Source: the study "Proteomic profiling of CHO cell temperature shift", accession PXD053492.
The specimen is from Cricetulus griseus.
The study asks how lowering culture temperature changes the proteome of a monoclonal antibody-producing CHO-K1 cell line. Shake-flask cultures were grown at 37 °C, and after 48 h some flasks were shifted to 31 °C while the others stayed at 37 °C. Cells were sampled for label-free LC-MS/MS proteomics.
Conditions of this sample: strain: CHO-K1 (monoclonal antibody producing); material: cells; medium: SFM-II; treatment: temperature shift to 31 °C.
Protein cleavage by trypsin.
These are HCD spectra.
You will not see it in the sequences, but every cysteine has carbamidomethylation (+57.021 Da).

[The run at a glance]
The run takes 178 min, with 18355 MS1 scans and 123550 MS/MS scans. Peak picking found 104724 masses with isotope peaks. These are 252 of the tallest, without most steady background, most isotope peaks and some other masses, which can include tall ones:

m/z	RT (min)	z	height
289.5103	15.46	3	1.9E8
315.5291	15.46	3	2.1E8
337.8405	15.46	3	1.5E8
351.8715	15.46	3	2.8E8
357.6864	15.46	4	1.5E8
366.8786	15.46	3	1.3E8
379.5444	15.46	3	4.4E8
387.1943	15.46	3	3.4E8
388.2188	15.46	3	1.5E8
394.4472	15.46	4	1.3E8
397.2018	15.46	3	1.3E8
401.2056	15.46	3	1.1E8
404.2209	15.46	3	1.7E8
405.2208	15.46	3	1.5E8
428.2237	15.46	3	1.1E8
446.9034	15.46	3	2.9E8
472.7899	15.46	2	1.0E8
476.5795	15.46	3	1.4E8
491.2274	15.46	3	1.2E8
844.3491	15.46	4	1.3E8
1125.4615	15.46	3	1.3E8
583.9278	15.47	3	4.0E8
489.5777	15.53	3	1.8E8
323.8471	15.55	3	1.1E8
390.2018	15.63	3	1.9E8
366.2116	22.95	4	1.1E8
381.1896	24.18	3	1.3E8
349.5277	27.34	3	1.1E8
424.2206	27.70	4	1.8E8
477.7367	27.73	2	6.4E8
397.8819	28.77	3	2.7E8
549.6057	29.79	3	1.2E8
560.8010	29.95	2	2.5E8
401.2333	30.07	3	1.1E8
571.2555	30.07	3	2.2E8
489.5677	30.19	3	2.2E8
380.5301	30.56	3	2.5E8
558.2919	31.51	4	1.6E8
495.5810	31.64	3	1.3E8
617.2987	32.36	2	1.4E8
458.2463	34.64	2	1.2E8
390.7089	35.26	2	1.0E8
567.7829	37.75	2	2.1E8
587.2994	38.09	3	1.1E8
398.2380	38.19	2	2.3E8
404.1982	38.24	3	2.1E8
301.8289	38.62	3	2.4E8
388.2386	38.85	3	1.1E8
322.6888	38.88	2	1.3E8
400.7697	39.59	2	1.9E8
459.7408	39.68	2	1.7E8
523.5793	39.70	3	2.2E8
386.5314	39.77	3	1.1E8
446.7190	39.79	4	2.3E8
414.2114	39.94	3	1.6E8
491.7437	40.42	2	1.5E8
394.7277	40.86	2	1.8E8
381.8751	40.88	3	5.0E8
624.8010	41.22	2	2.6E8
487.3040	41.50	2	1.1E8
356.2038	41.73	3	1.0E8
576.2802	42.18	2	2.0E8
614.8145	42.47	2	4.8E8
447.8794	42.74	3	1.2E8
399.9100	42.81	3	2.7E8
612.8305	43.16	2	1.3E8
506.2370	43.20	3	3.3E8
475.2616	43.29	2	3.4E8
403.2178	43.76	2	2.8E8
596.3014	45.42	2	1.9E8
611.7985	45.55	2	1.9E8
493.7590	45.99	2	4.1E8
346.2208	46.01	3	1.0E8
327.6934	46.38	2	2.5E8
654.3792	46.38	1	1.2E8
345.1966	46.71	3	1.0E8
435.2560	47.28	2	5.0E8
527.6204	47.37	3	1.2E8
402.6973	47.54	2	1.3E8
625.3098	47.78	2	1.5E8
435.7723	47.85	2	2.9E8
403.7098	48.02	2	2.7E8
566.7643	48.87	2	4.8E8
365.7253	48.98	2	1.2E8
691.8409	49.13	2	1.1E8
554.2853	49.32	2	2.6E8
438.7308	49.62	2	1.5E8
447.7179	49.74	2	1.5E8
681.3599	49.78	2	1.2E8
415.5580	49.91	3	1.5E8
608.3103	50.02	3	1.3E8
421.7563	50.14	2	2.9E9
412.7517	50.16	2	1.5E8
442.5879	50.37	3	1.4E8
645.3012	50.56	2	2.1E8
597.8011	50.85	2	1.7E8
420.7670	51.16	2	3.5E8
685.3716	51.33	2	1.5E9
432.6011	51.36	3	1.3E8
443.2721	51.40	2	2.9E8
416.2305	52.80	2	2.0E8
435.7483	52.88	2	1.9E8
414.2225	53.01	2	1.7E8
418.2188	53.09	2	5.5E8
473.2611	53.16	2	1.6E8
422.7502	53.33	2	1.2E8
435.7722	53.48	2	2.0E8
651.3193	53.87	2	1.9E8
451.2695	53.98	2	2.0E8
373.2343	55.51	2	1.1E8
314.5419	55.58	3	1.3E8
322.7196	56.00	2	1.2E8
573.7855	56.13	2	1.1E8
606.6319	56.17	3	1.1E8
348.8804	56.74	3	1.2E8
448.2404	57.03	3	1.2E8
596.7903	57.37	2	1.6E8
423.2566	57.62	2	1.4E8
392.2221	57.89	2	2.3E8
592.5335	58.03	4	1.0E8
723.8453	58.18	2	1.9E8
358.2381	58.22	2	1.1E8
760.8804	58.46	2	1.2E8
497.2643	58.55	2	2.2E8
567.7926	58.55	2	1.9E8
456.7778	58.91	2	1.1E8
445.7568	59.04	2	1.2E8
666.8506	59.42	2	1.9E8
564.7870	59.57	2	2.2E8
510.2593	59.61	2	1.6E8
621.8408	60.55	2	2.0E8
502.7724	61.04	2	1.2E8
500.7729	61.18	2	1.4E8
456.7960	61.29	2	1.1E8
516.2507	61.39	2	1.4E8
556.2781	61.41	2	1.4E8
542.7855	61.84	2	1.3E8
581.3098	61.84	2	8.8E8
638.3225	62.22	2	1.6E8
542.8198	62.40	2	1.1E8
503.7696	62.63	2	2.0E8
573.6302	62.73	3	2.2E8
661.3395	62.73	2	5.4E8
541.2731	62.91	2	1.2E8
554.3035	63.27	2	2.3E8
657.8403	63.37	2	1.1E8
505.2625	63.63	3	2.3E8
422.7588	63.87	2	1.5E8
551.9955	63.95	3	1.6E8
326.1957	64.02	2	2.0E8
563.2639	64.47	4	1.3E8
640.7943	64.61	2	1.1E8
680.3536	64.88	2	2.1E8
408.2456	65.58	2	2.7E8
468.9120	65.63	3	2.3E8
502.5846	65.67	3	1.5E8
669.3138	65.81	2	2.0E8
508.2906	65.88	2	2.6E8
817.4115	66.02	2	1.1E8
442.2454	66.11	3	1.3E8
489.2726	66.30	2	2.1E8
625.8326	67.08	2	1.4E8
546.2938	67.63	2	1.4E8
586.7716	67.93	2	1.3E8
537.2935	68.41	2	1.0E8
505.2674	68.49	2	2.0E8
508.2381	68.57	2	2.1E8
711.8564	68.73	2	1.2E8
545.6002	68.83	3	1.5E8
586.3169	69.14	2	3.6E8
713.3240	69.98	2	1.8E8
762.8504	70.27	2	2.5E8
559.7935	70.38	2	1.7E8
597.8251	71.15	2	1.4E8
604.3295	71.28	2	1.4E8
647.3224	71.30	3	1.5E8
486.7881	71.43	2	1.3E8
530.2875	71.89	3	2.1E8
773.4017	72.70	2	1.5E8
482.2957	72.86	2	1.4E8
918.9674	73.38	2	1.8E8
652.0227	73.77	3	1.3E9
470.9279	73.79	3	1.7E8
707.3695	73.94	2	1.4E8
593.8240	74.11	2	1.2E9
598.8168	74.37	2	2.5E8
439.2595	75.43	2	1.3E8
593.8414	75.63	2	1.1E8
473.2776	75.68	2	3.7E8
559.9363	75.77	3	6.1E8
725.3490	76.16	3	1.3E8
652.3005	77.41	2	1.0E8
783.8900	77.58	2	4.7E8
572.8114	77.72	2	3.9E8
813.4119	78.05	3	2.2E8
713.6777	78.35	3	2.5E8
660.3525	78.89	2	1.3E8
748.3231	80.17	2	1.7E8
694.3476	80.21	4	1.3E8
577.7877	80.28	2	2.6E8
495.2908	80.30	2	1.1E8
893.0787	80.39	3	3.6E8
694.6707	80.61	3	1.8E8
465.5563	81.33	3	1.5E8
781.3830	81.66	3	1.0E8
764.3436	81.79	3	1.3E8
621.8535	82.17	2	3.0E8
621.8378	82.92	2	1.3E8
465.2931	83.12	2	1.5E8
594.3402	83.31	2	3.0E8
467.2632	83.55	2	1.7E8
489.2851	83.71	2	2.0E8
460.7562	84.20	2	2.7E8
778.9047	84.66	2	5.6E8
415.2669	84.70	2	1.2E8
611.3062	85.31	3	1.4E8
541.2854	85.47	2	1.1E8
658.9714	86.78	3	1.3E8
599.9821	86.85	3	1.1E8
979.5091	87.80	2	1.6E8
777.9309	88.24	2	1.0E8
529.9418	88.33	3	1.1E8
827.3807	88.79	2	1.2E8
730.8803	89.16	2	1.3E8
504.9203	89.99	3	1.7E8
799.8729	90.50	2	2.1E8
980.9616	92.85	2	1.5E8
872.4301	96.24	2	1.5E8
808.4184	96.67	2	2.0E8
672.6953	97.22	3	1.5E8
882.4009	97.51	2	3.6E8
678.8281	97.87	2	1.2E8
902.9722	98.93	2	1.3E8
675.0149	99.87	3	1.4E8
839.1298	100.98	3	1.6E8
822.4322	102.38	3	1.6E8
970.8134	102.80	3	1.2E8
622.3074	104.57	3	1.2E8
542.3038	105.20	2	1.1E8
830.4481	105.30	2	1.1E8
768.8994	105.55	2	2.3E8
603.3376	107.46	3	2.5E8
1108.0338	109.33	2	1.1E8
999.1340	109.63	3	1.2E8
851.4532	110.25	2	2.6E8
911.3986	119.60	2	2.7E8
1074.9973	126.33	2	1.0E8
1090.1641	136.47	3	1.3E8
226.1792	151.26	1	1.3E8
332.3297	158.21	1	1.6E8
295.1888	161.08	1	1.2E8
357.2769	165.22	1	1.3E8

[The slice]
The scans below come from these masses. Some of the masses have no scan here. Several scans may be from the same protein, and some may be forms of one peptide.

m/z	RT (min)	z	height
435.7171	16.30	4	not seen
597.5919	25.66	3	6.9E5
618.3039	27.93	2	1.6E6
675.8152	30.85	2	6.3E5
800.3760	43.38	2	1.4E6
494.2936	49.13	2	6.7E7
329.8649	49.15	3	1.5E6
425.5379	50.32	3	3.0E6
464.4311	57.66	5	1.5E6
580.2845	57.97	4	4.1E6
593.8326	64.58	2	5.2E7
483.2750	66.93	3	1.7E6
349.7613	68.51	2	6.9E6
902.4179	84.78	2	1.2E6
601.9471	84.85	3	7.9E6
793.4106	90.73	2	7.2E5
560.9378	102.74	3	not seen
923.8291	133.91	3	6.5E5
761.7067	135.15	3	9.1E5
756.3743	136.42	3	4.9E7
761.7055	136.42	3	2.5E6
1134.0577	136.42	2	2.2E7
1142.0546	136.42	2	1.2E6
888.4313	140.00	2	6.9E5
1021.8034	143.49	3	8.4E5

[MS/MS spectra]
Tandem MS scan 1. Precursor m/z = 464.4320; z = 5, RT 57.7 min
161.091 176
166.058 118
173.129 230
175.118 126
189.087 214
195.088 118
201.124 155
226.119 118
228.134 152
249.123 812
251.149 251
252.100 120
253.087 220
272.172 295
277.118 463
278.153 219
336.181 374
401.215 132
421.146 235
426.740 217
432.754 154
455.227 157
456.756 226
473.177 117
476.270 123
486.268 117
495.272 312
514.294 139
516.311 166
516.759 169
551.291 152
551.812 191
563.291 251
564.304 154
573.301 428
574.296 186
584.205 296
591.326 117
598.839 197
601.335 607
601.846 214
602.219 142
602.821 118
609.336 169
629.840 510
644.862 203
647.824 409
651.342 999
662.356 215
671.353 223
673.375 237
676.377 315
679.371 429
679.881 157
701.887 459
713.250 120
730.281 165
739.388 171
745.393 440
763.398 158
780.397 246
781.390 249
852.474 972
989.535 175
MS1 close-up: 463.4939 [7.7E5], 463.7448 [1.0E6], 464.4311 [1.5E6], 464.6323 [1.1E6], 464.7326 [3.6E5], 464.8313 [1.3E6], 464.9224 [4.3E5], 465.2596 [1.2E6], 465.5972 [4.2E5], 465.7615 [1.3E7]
What each peak is: 278.153 (y2) | 852.474 (y7) | 426.740 (y7++) | 989.535 (y8) | 495.272 (y8++) | 551.812 (y9++) | 644.862 (y11++) | 673.375 (y12++) | 701.887 (y13++) | 745.393 (y14++) | 228.134 (b2) | 473.177 (internal-GHDY)
Call: VQGHDYESGGSVIHPLNLHMK
Estimated probability: 90%
Runners-up: none close

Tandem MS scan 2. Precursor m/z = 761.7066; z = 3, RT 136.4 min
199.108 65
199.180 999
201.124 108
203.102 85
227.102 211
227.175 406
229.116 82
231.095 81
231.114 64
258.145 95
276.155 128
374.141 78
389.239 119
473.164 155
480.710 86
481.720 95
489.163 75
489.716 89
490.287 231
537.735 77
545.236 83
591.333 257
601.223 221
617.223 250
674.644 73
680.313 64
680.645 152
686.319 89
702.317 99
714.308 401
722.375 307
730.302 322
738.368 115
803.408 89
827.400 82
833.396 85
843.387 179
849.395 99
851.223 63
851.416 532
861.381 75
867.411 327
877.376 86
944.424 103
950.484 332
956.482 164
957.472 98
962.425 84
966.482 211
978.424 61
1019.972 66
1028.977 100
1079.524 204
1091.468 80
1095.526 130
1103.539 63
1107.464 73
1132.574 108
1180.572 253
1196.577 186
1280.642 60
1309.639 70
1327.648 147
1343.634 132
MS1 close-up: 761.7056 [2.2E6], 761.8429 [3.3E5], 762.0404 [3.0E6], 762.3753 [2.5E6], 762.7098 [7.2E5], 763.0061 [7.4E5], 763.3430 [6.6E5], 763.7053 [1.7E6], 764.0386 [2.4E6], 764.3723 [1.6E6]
What each peak is: 276.155 (y2) | 389.239 (y3) | 490.287 (y4) | 591.333 (y5) | 722.375 (y6) | 851.416 (y7) | 950.484 (y8) | 1079.524 (y9) | 1180.572 (y10) | 1327.648 (y11) | 1028.977 (y17++) | 686.319 (y17+++) | 227.175 (b2) | 843.387 (b7) | 956.482 (b8) | 1103.539 (b9) | 258.145 (y2-H2O) | 1309.639 (y11-H2O) | 1019.972 (y17-H2O++) | 199.180 (a2) | 199.108 (internal-PE-CO) | 201.124 (internal-EV-CO) | 203.102 (internal-TT) | 227.102 (internal-PE) | 229.116 (internal-EV) | 231.095 (internal-TE) | 489.163 (internal-PEM(ox)D) | 617.223 (internal-PEM(ox)DQ) | 730.302 (internal-PEM(ox)DQI)
Call: LIPEM(ox)DQIFTEVEMTTLEK
Estimated probability: 99%
Runners-up: none close

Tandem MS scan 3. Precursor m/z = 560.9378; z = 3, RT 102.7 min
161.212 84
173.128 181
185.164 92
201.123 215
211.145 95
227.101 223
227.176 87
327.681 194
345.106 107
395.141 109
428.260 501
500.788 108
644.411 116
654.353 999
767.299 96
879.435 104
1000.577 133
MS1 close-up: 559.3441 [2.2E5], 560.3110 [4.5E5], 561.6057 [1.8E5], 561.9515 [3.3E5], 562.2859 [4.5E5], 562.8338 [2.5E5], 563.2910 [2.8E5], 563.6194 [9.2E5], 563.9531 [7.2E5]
What each peak is: 428.260 (y4) | 654.353 (y6) | 327.681 (y6++) | 767.299 (b7) | 211.145 (internal-LP) | 227.101 (internal-PE) | 395.141 (internal-YAC)
Call: SGDYACIFLPEPVGR
Estimated probability: 60%
Runners-up: none close

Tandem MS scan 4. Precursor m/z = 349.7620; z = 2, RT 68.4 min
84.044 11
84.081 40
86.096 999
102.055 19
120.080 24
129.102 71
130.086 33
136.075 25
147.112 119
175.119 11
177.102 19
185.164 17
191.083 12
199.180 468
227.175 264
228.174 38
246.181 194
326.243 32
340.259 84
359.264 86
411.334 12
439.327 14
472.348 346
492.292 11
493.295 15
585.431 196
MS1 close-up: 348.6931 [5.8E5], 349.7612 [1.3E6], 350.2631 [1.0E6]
What each peak is: -
Call: no reliable match

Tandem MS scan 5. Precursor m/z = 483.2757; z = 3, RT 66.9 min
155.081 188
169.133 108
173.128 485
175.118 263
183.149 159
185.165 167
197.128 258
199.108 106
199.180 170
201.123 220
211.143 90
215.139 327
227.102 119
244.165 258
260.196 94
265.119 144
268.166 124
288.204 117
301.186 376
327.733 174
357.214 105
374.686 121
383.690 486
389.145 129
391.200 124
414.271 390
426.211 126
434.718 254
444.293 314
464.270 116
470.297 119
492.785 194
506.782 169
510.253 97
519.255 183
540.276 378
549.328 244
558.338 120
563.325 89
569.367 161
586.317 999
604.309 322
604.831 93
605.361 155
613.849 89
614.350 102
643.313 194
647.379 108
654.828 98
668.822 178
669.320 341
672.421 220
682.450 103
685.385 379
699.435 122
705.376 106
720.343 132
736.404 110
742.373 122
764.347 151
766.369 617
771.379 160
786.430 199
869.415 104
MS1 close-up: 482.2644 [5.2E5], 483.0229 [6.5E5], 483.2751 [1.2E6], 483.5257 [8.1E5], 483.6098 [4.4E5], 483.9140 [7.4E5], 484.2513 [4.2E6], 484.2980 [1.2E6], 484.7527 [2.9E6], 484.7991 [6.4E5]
What each peak is: 175.118 (y1) | 540.276 (y4) | 669.320 (y5) | 766.369 (y6) | 383.690 (y6++) | 569.367 (b5) | 682.450 (b6) | 374.686 (y6-H2O++) | 185.165 (a2) | 357.214 (internal-IKD) | 470.297 (internal-IKDL)
Call: VIKDLLPETTYR
Estimated probability: 90%
Runners-up: none close

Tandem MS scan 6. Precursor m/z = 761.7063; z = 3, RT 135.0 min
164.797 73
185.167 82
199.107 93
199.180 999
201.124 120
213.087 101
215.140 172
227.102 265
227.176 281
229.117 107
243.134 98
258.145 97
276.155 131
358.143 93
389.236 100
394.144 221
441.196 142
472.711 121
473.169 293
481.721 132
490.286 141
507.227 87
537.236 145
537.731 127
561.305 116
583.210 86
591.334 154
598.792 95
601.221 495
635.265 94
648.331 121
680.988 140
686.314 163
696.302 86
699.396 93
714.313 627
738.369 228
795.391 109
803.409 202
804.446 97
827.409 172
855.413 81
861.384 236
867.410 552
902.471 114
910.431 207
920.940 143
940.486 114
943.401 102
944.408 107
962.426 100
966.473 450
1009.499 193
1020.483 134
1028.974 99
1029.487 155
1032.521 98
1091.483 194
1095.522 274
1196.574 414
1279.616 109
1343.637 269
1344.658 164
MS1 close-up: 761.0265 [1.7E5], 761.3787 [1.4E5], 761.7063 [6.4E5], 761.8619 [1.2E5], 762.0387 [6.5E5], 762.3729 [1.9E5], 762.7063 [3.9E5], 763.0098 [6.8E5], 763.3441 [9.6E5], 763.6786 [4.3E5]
Same precursor as scan 2. A modification may sit on another residue here, which would move the fragments between the two sites. The peaks in common include scan 2's b2, y2, y3, y4, y5 and y17++.
What each peak is: 276.155 (y2) | 389.236 (y3) | 490.286 (y4) | 591.334 (y5) | 738.369 (y6) | 867.410 (y7) | 966.473 (y8) | 1095.522 (y9) | 1196.574 (y10) | 598.792 (y10++) | 1343.637 (y11) | 1028.974 (y17++) | 227.176 (b2) | 940.486 (b8) | 258.145 (y2-H2O) | 803.409 (y7-CH4SO) | 199.180 (a2) | 199.107 (internal-PE-CO) | 201.124 (internal-EV-CO) | 215.140 (internal-TL) | 227.102 (internal-PE) | 229.117 (internal-EV) | 243.134 (internal-LE) | 358.143 (internal-PEM) | 473.169 (internal-PEMD) | 714.313 (internal-PEMDQI)
Call: LIPEMDQIFTEVEM(ox)TTLEK
Estimated probability: 99%
Runners-up: none close
Probable second peptide in the scan: DMFLQPDLDSLVDFSTANQK, 3+, precursor 762.03. Ions: 394.144 (b3) | 507.227 (b4) | 648.331 (y6) | 910.431 (y8) | 1009.499 (y9)

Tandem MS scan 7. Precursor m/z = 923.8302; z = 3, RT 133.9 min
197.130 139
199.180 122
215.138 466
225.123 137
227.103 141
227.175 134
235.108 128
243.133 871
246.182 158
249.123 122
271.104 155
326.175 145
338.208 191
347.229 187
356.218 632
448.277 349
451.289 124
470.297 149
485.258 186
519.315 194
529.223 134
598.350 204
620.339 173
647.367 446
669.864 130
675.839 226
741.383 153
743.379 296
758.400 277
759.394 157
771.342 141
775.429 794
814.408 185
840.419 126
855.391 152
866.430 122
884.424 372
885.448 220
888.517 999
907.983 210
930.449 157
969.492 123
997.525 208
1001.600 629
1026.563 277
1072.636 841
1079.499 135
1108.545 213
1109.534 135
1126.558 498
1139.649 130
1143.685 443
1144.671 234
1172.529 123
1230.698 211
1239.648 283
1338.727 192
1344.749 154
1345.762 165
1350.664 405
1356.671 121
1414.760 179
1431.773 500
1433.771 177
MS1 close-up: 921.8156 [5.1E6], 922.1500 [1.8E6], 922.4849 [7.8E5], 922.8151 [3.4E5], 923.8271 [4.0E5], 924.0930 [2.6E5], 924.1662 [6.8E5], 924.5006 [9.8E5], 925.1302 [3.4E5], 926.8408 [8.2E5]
What each peak is: 246.182 (y2) | 347.229 (y3) | 448.277 (y4) | 519.315 (y5) | 647.367 (y6) | 775.429 (y7) | 888.517 (y8) | 1001.600 (y9) | 1072.636 (y10) | 1143.685 (y11) | 1230.698 (y12) | 1344.749 (y13) | 1431.773 (y14) | 243.133 (b2) | 356.218 (b3) | 598.350 (b5) | 884.424 (b8) | 997.525 (b9) | 1126.558 (b10) | 1239.648 (b11) | 1338.727 (b12) | 758.400 (y7-NH3) | 1414.760 (y14-NH3) | 225.123 (b2-H2O) | 338.208 (b3-H2O) | 451.289 (b4-H2O) | 866.430 (b8-H2O) | 1108.545 (b10-H2O) | 1109.534 (b10-NH3) | 215.138 (a2) | 199.180 (internal-LI-CO) | 227.175 (internal-LI) | 1345.762 (y13 iso1)
Call: ELILEGNDIELVSNSAALIQQATTVK
Estimated probability: 99%
Runners-up: none close

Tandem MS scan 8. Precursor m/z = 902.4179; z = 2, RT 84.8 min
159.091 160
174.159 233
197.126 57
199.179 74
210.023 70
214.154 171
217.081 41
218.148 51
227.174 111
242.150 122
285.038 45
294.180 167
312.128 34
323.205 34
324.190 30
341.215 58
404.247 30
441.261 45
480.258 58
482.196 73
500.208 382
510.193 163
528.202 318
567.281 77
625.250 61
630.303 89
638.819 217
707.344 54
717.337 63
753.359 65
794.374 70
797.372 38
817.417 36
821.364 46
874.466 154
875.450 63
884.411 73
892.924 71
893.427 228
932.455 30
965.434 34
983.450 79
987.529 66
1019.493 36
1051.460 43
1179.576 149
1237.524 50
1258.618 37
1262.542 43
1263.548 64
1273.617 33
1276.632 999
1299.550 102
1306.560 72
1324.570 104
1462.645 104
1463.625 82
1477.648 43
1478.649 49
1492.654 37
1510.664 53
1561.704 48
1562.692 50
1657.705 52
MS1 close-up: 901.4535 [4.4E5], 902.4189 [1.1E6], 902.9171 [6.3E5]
What each peak is: 294.180 (y2) | 480.258 (y3) | 567.281 (y4) | 753.359 (y5) | 983.450 (y7) | 1179.576 (y9) | 1276.632 (y10) | 638.819 (y10++) | 707.344 (y11++) | 794.374 (y13++) | 217.081 (b2) | 528.202 (b5) | 625.250 (b6) | 821.364 (b8) | 1051.460 (b10) | 1237.524 (b11) | 1324.570 (b12) | 1510.664 (b13) | 1657.705 (b14) | 965.434 (y7-H2O) | 1258.618 (y10-H2O) | 630.303 (y10-NH3++) | 510.193 (b5-H2O) | 1306.560 (b12-H2O) | 1492.654 (b13-H2O) | 500.208 (a5) | 893.427 (parent-H2O++) | 197.126 (internal-PV) | 312.128 (internal-SSH) | 159.091 (Imm-W)
Call: SESSHPPVTEWSWFK
Estimated probability: 99%
Runners-up: none close

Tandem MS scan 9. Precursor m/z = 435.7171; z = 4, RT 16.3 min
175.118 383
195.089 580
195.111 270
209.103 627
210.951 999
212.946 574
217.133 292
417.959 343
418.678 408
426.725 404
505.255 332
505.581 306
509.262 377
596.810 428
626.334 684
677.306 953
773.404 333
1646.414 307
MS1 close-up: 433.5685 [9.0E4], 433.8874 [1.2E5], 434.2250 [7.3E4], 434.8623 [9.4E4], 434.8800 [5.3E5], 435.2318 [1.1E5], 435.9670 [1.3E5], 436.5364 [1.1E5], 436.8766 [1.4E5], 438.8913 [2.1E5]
What each peak is: -
Call: not identified

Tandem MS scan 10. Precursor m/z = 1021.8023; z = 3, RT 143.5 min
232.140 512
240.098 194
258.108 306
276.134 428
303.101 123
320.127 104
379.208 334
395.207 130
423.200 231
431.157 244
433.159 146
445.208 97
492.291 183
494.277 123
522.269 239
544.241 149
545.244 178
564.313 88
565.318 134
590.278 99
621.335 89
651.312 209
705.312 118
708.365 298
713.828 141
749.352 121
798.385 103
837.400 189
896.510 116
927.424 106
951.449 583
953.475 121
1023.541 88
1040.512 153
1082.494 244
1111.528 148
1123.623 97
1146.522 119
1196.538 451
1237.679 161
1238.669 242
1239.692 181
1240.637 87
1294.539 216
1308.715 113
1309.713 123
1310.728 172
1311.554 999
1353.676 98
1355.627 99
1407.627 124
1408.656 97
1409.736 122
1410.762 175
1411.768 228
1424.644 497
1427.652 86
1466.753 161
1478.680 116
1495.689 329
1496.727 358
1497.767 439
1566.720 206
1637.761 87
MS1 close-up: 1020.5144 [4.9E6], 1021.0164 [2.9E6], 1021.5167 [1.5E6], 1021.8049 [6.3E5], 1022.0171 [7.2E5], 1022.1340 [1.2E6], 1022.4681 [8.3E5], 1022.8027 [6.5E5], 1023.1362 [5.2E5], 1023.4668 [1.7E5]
What each peak is: 232.140 (y2) | 379.208 (y3) | 492.291 (y4) | 621.335 (y5) | 708.365 (y6) | 837.400 (y7) | 951.449 (y8) | 1082.494 (y9) | 1196.538 (y10) | 1311.554 (y11) | 1424.644 (y12) | 1495.689 (y13) | 1566.720 (y14) | 1637.761 (y15) | 276.134 (b3) | 423.200 (b4) | 522.269 (b5) | 651.312 (b6) | 798.385 (b7) | 927.424 (b8) | 1040.512 (b9) | 1111.528 (b10) | 1355.627 (b12) | 1294.539 (y11-NH3) | 1407.627 (y12-NH3) | 1408.656 (b13-H2O) | 395.207 (a4) | 494.277 (a5) | 258.108 (internal-DAA)
Call: GFAFVEFELAEDAAAAIDNMNESELFGR
Estimated probability: 99%
Runners-up: none close

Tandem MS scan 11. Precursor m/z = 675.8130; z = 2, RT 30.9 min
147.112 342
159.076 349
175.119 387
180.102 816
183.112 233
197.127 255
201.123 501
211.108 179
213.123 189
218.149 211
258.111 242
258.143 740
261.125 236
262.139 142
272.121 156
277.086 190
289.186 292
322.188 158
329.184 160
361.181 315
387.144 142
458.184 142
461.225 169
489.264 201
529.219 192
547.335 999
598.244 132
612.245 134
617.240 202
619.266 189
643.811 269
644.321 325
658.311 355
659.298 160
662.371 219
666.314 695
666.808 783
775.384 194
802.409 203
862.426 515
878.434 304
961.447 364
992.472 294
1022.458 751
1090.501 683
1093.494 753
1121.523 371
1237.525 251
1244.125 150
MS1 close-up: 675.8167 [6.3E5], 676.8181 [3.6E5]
What each peak is: 262.139 (y2) | 775.384 (y7) | 862.426 (y8) | 1022.458 (y9) | 1093.494 (y10) | 159.076 (b2) | 258.143 (b3) | 329.184 (b4) | 961.447 (b10) | 658.311 (y6-H2O) | 659.298 (y6-NH3) | 666.808 (parent-H2O++)
Call: TGVACSVSQAQKD
Estimated probability: 99%
Runners-up: none close

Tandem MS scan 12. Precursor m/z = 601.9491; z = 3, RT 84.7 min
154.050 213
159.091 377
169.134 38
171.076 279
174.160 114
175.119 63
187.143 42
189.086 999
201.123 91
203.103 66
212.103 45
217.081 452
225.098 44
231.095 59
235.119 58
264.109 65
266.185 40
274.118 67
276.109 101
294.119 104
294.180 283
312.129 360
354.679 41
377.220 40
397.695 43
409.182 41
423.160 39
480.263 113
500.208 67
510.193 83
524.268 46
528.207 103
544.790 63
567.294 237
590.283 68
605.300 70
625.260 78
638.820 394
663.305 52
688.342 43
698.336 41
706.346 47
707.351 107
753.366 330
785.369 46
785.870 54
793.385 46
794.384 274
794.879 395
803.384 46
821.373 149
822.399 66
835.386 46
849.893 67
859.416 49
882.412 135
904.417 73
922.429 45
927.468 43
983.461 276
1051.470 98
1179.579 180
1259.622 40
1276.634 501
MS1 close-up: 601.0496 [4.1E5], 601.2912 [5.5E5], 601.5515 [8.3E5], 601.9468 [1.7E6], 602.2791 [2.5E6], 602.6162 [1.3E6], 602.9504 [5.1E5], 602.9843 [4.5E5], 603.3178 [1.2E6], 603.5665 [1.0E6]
Same neutral mass as scan 8, in a different charge state and at about the same time. The peaks in common include scan 8's y4, y5, y7, y9, y10, y10++, y11++ and y13++.
What each peak is: 294.180 (y2) | 480.263 (y3) | 567.294 (y4) | 753.366 (y5) | 882.412 (y6) | 983.461 (y7) | 1179.579 (y9) | 1276.634 (y10) | 638.820 (y10++) | 707.351 (y11++) | 794.384 (y13++) | 217.081 (b2) | 528.207 (b5) | 625.260 (b6) | 821.373 (b8) | 922.429 (b9) | 1051.470 (b10) | 1259.622 (y10-NH3) | 698.336 (y11-H2O++) | 785.369 (y13-H2O++) | 785.870 (y13-NH3++) | 849.893 (y14-H2O++) | 510.193 (b5-H2O) | 904.417 (b9-H2O) | 189.086 (a2) | 500.208 (a5) | 793.385 (a8) | 201.123 (internal-VT) | 203.103 (internal-TE-CO) | 225.098 (internal-SH) | 231.095 (internal-TE) | 235.119 (internal-HP) | 274.118 (internal-WS) | 294.119 (internal-SSH-H2O) | 312.129 (internal-SSH) | 409.182 (internal-SSHP) | 524.268 (internal-PPVTE) | 159.091 (Imm-W) | 794.879 (y13++ iso1)
Call: SESSHPPVTEWSWFK
Estimated probability: 99%
Runners-up: none close

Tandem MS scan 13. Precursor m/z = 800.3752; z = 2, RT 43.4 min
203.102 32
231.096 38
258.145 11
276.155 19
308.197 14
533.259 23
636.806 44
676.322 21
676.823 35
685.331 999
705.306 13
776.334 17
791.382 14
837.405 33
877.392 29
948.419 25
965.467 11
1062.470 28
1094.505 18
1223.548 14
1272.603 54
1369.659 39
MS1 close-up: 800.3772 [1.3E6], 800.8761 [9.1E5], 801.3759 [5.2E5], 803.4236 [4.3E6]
What each peak is: 276.155 (y2) | 533.259 (y4) | 705.306 (y6) | 776.334 (y7) | 877.392 (y8) | 948.419 (y9) | 1062.470 (y10) | 1272.603 (y12) | 636.806 (y12++) | 1369.659 (y13) | 685.331 (y13++) | 231.096 (b2) | 258.145 (y2-H2O) | 676.322 (y13-H2O++) | 676.823 (y13-NH3++) | 203.102 (a2) | 791.382 (parent-H2O++) | 308.197 (internal-PPL)
Call: TEPPLNATAGDQEEK
Estimated probability: 99%
Runners-up: none close

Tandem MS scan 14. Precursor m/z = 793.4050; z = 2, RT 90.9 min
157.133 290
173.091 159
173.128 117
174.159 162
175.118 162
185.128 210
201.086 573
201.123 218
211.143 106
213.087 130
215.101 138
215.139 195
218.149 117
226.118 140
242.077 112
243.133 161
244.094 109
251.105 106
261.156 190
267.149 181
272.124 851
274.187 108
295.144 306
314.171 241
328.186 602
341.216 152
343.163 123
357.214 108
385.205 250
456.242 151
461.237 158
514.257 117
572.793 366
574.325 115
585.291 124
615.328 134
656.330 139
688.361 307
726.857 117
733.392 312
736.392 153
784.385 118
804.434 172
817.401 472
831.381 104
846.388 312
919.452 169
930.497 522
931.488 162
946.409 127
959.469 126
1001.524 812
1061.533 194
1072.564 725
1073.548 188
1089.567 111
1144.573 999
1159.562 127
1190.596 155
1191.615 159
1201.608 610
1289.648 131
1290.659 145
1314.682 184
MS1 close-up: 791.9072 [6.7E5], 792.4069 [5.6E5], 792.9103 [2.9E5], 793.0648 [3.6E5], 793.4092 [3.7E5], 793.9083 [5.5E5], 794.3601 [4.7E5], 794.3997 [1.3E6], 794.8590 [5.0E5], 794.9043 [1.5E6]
What each peak is: 218.149 (y2) | 461.237 (y4) | 574.325 (y5) | 688.361 (y6) | 817.401 (y7) | 930.497 (y8) | 1001.524 (y9) | 1072.564 (y10) | 1201.608 (y11) | 1314.682 (y12) | 201.086 (b2) | 272.124 (b3) | 385.205 (b4) | 514.257 (b5) | 585.291 (b6) | 656.330 (b7) | 201.123 (y2-NH3) | 173.091 (a2) | 357.214 (a4) | 157.133 (internal-AL-CO) | 185.128 (internal-AL) | 215.139 (internal-LE-CO) | 243.133 (internal-LE) | 244.094 (internal-EN) | 314.171 (internal-EAL)
Call: AEALEAAIENLNEAK
Estimated probability: 99%
Runners-up: none close

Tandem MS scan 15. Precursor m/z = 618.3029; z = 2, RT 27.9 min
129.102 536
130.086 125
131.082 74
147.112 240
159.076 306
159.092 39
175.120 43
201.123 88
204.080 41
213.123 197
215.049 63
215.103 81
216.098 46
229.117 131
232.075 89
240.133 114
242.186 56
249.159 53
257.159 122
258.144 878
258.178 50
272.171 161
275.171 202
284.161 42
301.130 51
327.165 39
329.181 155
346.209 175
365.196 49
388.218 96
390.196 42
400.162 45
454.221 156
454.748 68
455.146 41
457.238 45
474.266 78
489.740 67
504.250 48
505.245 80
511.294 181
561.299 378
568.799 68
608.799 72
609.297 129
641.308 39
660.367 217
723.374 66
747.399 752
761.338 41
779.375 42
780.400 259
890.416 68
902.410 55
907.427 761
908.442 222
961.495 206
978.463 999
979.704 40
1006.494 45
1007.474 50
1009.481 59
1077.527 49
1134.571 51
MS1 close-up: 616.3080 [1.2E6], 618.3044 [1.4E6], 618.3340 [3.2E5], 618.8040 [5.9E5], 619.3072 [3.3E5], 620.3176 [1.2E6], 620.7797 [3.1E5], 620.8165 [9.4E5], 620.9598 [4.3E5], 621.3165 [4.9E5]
Against scan 11, this peptide measures about 115.02 Da lighter. Shared peaks include that scan's b2, b3 and b4. Shifted by that mass: scan 11's y7 to 660.367 (y6 here), y8 to 747.399 (y7 here), y9 to 907.427 (y8 here), y10 to 978.463 (y9 here).
What each peak is: 147.112 (y1) | 275.171 (y2) | 346.209 (y3) | 474.266 (y4) | 561.299 (y5) | 660.367 (y6) | 747.399 (y7) | 907.427 (y8) | 454.221 (y8++) | 978.463 (y9) | 489.740 (y9++) | 1077.527 (y10) | 159.076 (b2) | 258.144 (b3) | 329.181 (b4) | 129.102 (y1-H2O) | 130.086 (y1-NH3) | 257.159 (y2-H2O) | 457.238 (y4-NH3) | 365.196 (y7-H2O++) | 240.133 (b3-H2O) | 131.082 (a2) | 609.297 (parent-H2O++) | 204.080 (internal-AC-CO) | 216.098 (internal-SQ) | 232.075 (internal-AC)
Call: TGVACSVSQAQK
Estimated probability: 99%
Runners-up: none close

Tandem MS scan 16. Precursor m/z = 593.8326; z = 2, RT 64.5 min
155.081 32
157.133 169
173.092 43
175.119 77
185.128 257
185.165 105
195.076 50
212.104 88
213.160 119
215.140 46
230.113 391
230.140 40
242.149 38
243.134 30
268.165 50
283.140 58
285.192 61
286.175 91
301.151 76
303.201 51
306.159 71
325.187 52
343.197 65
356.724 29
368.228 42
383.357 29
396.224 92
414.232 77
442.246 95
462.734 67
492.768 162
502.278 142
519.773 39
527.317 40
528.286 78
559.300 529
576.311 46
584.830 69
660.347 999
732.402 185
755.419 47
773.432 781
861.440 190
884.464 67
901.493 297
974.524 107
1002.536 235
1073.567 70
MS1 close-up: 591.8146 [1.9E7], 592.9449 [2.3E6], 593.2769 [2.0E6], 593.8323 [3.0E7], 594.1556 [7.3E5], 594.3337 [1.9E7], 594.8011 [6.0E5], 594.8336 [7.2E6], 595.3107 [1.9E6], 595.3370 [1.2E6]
What each peak is: 175.119 (y1) | 306.159 (y2) | 502.278 (y4) | 559.300 (y5) | 660.347 (y6) | 773.432 (y7) | 901.493 (y8) | 1002.536 (y9) | 1073.567 (y10) | 185.128 (b2) | 286.175 (b3) | 414.232 (b4) | 527.317 (b5) | 755.419 (y7-H2O) | 884.464 (y8-NH3) | 442.246 (y8-H2O++) | 492.768 (y9-H2O++) | 528.286 (y10-H2O++) | 268.165 (b3-H2O) | 396.224 (b4-H2O) | 157.133 (a2) | 584.830 (parent-H2O++) | 155.081 (internal-GP) | 173.092 (internal-AT) | 212.104 (internal-TQ-H2O) | 215.140 (internal-LT) | 230.113 (internal-TQ) | 242.149 (internal-QL) | 283.140 (internal-ATQ-H2O) | 301.151 (internal-ATQ) | 325.187 (internal-TQL-H2O) | 343.197 (internal-TQL)
Call: LATQLTGPVMR
Estimated probability: 99%
Runners-up: none close

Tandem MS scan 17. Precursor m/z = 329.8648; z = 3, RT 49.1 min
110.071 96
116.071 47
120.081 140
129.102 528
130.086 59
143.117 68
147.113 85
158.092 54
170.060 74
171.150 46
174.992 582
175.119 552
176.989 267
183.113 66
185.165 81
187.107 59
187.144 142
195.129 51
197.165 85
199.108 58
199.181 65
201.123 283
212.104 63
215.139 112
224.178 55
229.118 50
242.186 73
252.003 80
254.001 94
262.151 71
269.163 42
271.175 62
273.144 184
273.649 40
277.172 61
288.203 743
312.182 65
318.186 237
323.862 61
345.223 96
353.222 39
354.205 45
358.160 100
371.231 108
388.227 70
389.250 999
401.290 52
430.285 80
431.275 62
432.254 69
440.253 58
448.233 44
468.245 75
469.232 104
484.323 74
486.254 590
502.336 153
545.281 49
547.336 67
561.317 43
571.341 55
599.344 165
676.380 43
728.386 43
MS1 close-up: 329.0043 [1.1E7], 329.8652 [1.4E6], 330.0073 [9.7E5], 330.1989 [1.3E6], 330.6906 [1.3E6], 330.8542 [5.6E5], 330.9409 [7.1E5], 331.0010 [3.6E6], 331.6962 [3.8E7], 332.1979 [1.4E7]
What each peak is: 175.119 (y1) | 288.203 (y2) | 389.250 (y3) | 195.129 (y3++) | 502.336 (y4) | 242.186 (b2) | 371.231 (b3) | 486.254 (b4) | 599.344 (b5) | 158.092 (y1-NH3) | 271.175 (y2-NH3) | 484.323 (y4-H2O) | 728.386 (y6-H2O) | 224.178 (b2-H2O) | 353.222 (b3-H2O) | 354.205 (b3-NH3) | 468.245 (b4-H2O) | 469.232 (b4-NH3) | 571.341 (a5) | 323.862 (parent-H2O+++) | 187.144 (internal-LT-CO) | 201.123 (internal-DL-CO) | 215.139 (internal-LT) | 229.118 (internal-DL) | 358.160 (internal-LED)
Call: KLEDLTLR
Estimated probability: 99%
Runners-up: none close

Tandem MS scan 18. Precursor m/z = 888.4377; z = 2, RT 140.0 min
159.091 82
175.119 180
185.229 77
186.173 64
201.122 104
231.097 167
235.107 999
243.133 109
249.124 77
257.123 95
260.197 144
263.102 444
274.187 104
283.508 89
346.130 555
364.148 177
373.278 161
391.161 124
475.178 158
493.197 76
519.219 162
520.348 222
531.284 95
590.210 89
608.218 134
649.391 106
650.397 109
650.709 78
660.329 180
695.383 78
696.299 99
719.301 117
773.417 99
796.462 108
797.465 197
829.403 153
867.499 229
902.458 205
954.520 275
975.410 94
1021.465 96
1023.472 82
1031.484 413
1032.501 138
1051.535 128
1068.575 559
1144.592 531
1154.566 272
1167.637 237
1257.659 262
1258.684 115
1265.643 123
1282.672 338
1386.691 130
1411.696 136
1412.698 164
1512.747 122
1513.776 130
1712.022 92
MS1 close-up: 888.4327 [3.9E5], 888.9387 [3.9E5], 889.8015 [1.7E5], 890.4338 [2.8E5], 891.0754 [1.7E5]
What each peak is: 175.119 (y1) | 274.187 (y2) | 531.284 (y4) | 660.329 (y5) | 773.417 (y6) | 902.458 (y7) | 1031.484 (y8) | 1144.592 (y9) | 1257.659 (y10) | 1513.776 (y12) | 263.102 (b2) | 391.161 (b3) | 519.219 (b4) | 235.107 (a2)
Call: DFQQLLEELEQEVR
Estimated probability: 99%
Runners-up: none close
Probable second peptide in the scan: DFTEDVNSAFEFLLK, 2+, precursor 887.93. Ions: 260.197 (y2) | 364.148 (b3) | 373.278 (y3) | 520.348 (y4) | 608.218 (b5) | 649.391 (y5) | 796.462 (y6) | 867.499 (y7) | 954.520 (y8) | 1068.575 (y9) | 1167.637 (y10) | 1282.672 (y11) | 1512.747 (y13)

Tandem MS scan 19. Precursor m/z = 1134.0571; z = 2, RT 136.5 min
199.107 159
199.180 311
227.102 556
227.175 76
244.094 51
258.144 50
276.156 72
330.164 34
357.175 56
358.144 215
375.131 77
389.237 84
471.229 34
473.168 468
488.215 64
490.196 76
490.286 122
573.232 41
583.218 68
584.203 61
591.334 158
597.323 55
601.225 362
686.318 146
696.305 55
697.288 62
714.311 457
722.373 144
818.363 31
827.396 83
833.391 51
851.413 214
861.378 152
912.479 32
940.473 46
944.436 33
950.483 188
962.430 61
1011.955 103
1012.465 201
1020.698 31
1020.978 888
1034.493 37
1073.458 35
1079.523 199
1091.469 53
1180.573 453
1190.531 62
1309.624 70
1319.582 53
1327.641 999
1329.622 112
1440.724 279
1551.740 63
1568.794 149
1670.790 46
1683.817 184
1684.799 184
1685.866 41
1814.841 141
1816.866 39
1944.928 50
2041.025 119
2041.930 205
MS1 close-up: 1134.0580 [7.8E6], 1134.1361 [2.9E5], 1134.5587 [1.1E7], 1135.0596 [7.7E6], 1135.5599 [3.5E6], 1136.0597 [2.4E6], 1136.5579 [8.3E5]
Against scan 6, this peptide measures about 16.00 Da lighter. Shared peaks include that scan's b2, b8, y2, y3, y4 and y5. Moved by the same mass: scan 6's y6 to 722.373, y7 to 851.413, y8 to 950.483, y9 to 1079.523, y10 to 1180.573.
What each peak is: 276.156 (y2) | 389.237 (y3) | 490.286 (y4) | 591.334 (y5) | 722.373 (y6) | 851.413 (y7) | 950.483 (y8) | 1079.523 (y9) | 1180.573 (y10) | 1327.641 (y11) | 1440.724 (y12) | 1568.794 (y13) | 1683.817 (y14) | 1814.841 (y15) | 1020.978 (y17++) | 227.175 (b2) | 827.396 (b7) | 940.473 (b8) | 258.144 (y2-H2O) | 1309.624 (y11-H2O) | 1551.740 (y13-NH3) | 1012.465 (y17-NH3++) | 199.180 (a2) | 912.479 (a8) | 199.107 (internal-PE-CO) | 227.102 (internal-PE) | 244.094 (internal-DQ) | 330.164 (internal-TEV) | 357.175 (internal-DQI) | 358.144 (internal-PEM) | 375.131 (internal-MDQ) | 471.229 (internal-IPEM) | 473.168 (internal-PEMD) | 488.215 (internal-MDQI) | 601.225 (internal-PEMDQ) | 714.311 (internal-PEMDQI)
Call: LIPEMDQIFTEVEMTTLEK
Estimated probability: 99%
Runners-up: none close

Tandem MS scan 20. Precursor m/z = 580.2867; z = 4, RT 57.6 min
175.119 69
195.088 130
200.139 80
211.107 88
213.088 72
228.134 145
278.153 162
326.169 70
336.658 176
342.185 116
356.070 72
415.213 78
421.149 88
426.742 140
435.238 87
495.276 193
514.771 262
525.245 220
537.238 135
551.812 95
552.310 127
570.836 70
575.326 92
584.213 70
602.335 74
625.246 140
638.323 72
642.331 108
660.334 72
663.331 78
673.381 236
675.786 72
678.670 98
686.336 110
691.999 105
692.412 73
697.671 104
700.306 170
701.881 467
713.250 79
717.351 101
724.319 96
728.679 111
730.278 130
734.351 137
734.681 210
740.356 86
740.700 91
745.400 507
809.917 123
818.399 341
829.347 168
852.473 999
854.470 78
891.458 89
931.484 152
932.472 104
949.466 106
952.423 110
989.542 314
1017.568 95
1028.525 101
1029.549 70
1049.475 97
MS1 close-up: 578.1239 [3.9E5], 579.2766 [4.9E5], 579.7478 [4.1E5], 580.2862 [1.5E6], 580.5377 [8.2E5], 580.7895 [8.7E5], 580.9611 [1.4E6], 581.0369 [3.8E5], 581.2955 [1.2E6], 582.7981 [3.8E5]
The same neutral mass as scan 1, at another charge and at about the same time. Recurring here: scan 1's y7, y7++, y8, y8++, y9++, y12++, y13++ and y14++.
What each peak is: 278.153 (y2) | 415.213 (y3) | 642.331 (y5) | 852.473 (y7) | 426.742 (y7++) | 989.542 (y8) | 495.276 (y8++) | 551.812 (y9++) | 673.381 (y12++) | 701.881 (y13++) | 745.400 (y14++) | 809.917 (y15++) | 891.458 (y16++) | 678.670 (y18+++) | 697.671 (y19+++) | 740.356 (y20+++) | 228.134 (b2) | 537.238 (b5) | 700.306 (b6) | 829.347 (b7) | 211.107 (b2-NH3) | 200.139 (a2) | 195.088 (internal-GH) | 575.326 (internal-PLNLH) | 552.310 (y9++ iso1)
Call: VQGHDYESGGSVIHPLNLHMK
Estimated probability: 99%
Runners-up: none close
Probable second peptide in the scan: KAHEILPDLVCCSAK, 3+, precursor 580.96. Ions: 625.246 (y5) | 692.412 (b6) | 952.423 (y8) | 1017.568 (b9) | 1049.475 (y9)

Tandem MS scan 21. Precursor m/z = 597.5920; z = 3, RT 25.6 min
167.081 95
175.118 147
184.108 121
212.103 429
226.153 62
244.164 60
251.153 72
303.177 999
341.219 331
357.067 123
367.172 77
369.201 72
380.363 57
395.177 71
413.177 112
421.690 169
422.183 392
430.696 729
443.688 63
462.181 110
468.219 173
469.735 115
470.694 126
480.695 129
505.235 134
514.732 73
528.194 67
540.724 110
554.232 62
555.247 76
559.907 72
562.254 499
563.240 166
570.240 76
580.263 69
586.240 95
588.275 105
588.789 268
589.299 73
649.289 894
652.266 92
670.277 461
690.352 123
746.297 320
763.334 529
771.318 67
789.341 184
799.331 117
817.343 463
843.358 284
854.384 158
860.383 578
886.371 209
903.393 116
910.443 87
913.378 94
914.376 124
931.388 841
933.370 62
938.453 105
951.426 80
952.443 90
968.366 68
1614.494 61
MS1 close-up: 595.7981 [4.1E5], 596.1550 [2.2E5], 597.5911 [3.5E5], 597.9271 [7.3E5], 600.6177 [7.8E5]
What each peak is: 175.118 (y1) | 303.177 (y2) | 505.235 (y4) | 562.254 (y5) | 649.289 (y6) | 763.334 (y7) | 860.383 (y8) | 430.696 (y8++) | 367.172 (b4) | 468.219 (b5) | 555.247 (b6) | 670.277 (b7) | 817.343 (b8) | 931.388 (b9) | 746.297 (y7-NH3) | 843.358 (y8-NH3) | 421.690 (y8-H2O++) | 422.183 (y8-NH3++) | 212.103 (b3-H2O) | 652.266 (b7-H2O) | 799.331 (b8-H2O) | 913.378 (b9-H2O) | 903.393 (a9) | 413.177 (internal-SHTS)
Call: AASHTSDFNPNSGSDQR
Estimated probability: 99%
Runners-up: none close

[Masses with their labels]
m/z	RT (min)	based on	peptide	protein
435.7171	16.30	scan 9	unassigned	-
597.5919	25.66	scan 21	AASHTSDFNPNSGSDQR	Atxn2
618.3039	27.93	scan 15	TGVACSVSQAQK	Large ribosomal subunit protein uL6 (G3GY37)
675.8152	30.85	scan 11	TGVACSVSQAQKD	Large ribosomal subunit protein uL6 (G3GY37)
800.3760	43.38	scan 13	TEPPLNATAGDQEEK	HYOU1
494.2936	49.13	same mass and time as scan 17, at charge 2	KLEDLTLR	HYOU1
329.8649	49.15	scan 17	KLEDLTLR	HYOU1
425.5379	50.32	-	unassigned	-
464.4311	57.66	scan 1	VQGHDYESGGSVIHPLNLHMK	Pcyox1
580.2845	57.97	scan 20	VQGHDYESGGSVIHPLNLHMK	Pcyox1
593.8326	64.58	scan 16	LATQLTGPVMR	RPL13
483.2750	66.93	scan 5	VIKDLLPETTYR	Fndc3b
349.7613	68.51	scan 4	unassigned	-
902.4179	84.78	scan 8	SESSHPPVTEWSWFK	BSG
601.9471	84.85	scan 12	SESSHPPVTEWSWFK	BSG
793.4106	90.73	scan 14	AEALEAAIENLNEAK	Anaphase-promoting complex subunit 5 (G3H244)
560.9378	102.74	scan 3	SGDYACIFLPEPVGR (uncertain)	BSG, if the peptide is right
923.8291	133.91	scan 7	ELILEGNDIELVSNSAALIQQATTVK	Large ribosomal subunit protein uL6 (G3GY37)
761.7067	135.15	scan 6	LIPEMDQIFTEVEM(ox)TTLEK	HYOU1
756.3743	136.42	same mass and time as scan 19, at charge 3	LIPEMDQIFTEVEMTTLEK	HYOU1
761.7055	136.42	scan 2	LIPEM(ox)DQIFTEVEMTTLEK	HYOU1
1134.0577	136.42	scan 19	LIPEMDQIFTEVEMTTLEK	HYOU1
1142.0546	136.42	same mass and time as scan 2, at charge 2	LIPEM(ox)DQIFTEVEMTTLEK	HYOU1
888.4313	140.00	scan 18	DFQQLLEELEQEVR	ADP-ribosylation factor-like protein 6-interacting protein 4 (A0A061I9H6)
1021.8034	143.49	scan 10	GFAFVEFELAEDAAAAIDNMNESELFGR	Ppie

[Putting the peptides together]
- Scans 2, 6, 13, 17 and 19: 3 peptides of Hypoxia up-regulated protein 1 (HYOU1, Q60432). These scans cover residues 722-729, 841-859 and 926-940 of its 999 residues.
- Scans 7, 11 and 15: 3 peptides of Large ribosomal subunit protein uL6 (I79_002692, G3GY37). These scans cover residues 130-168 of its 199 residues.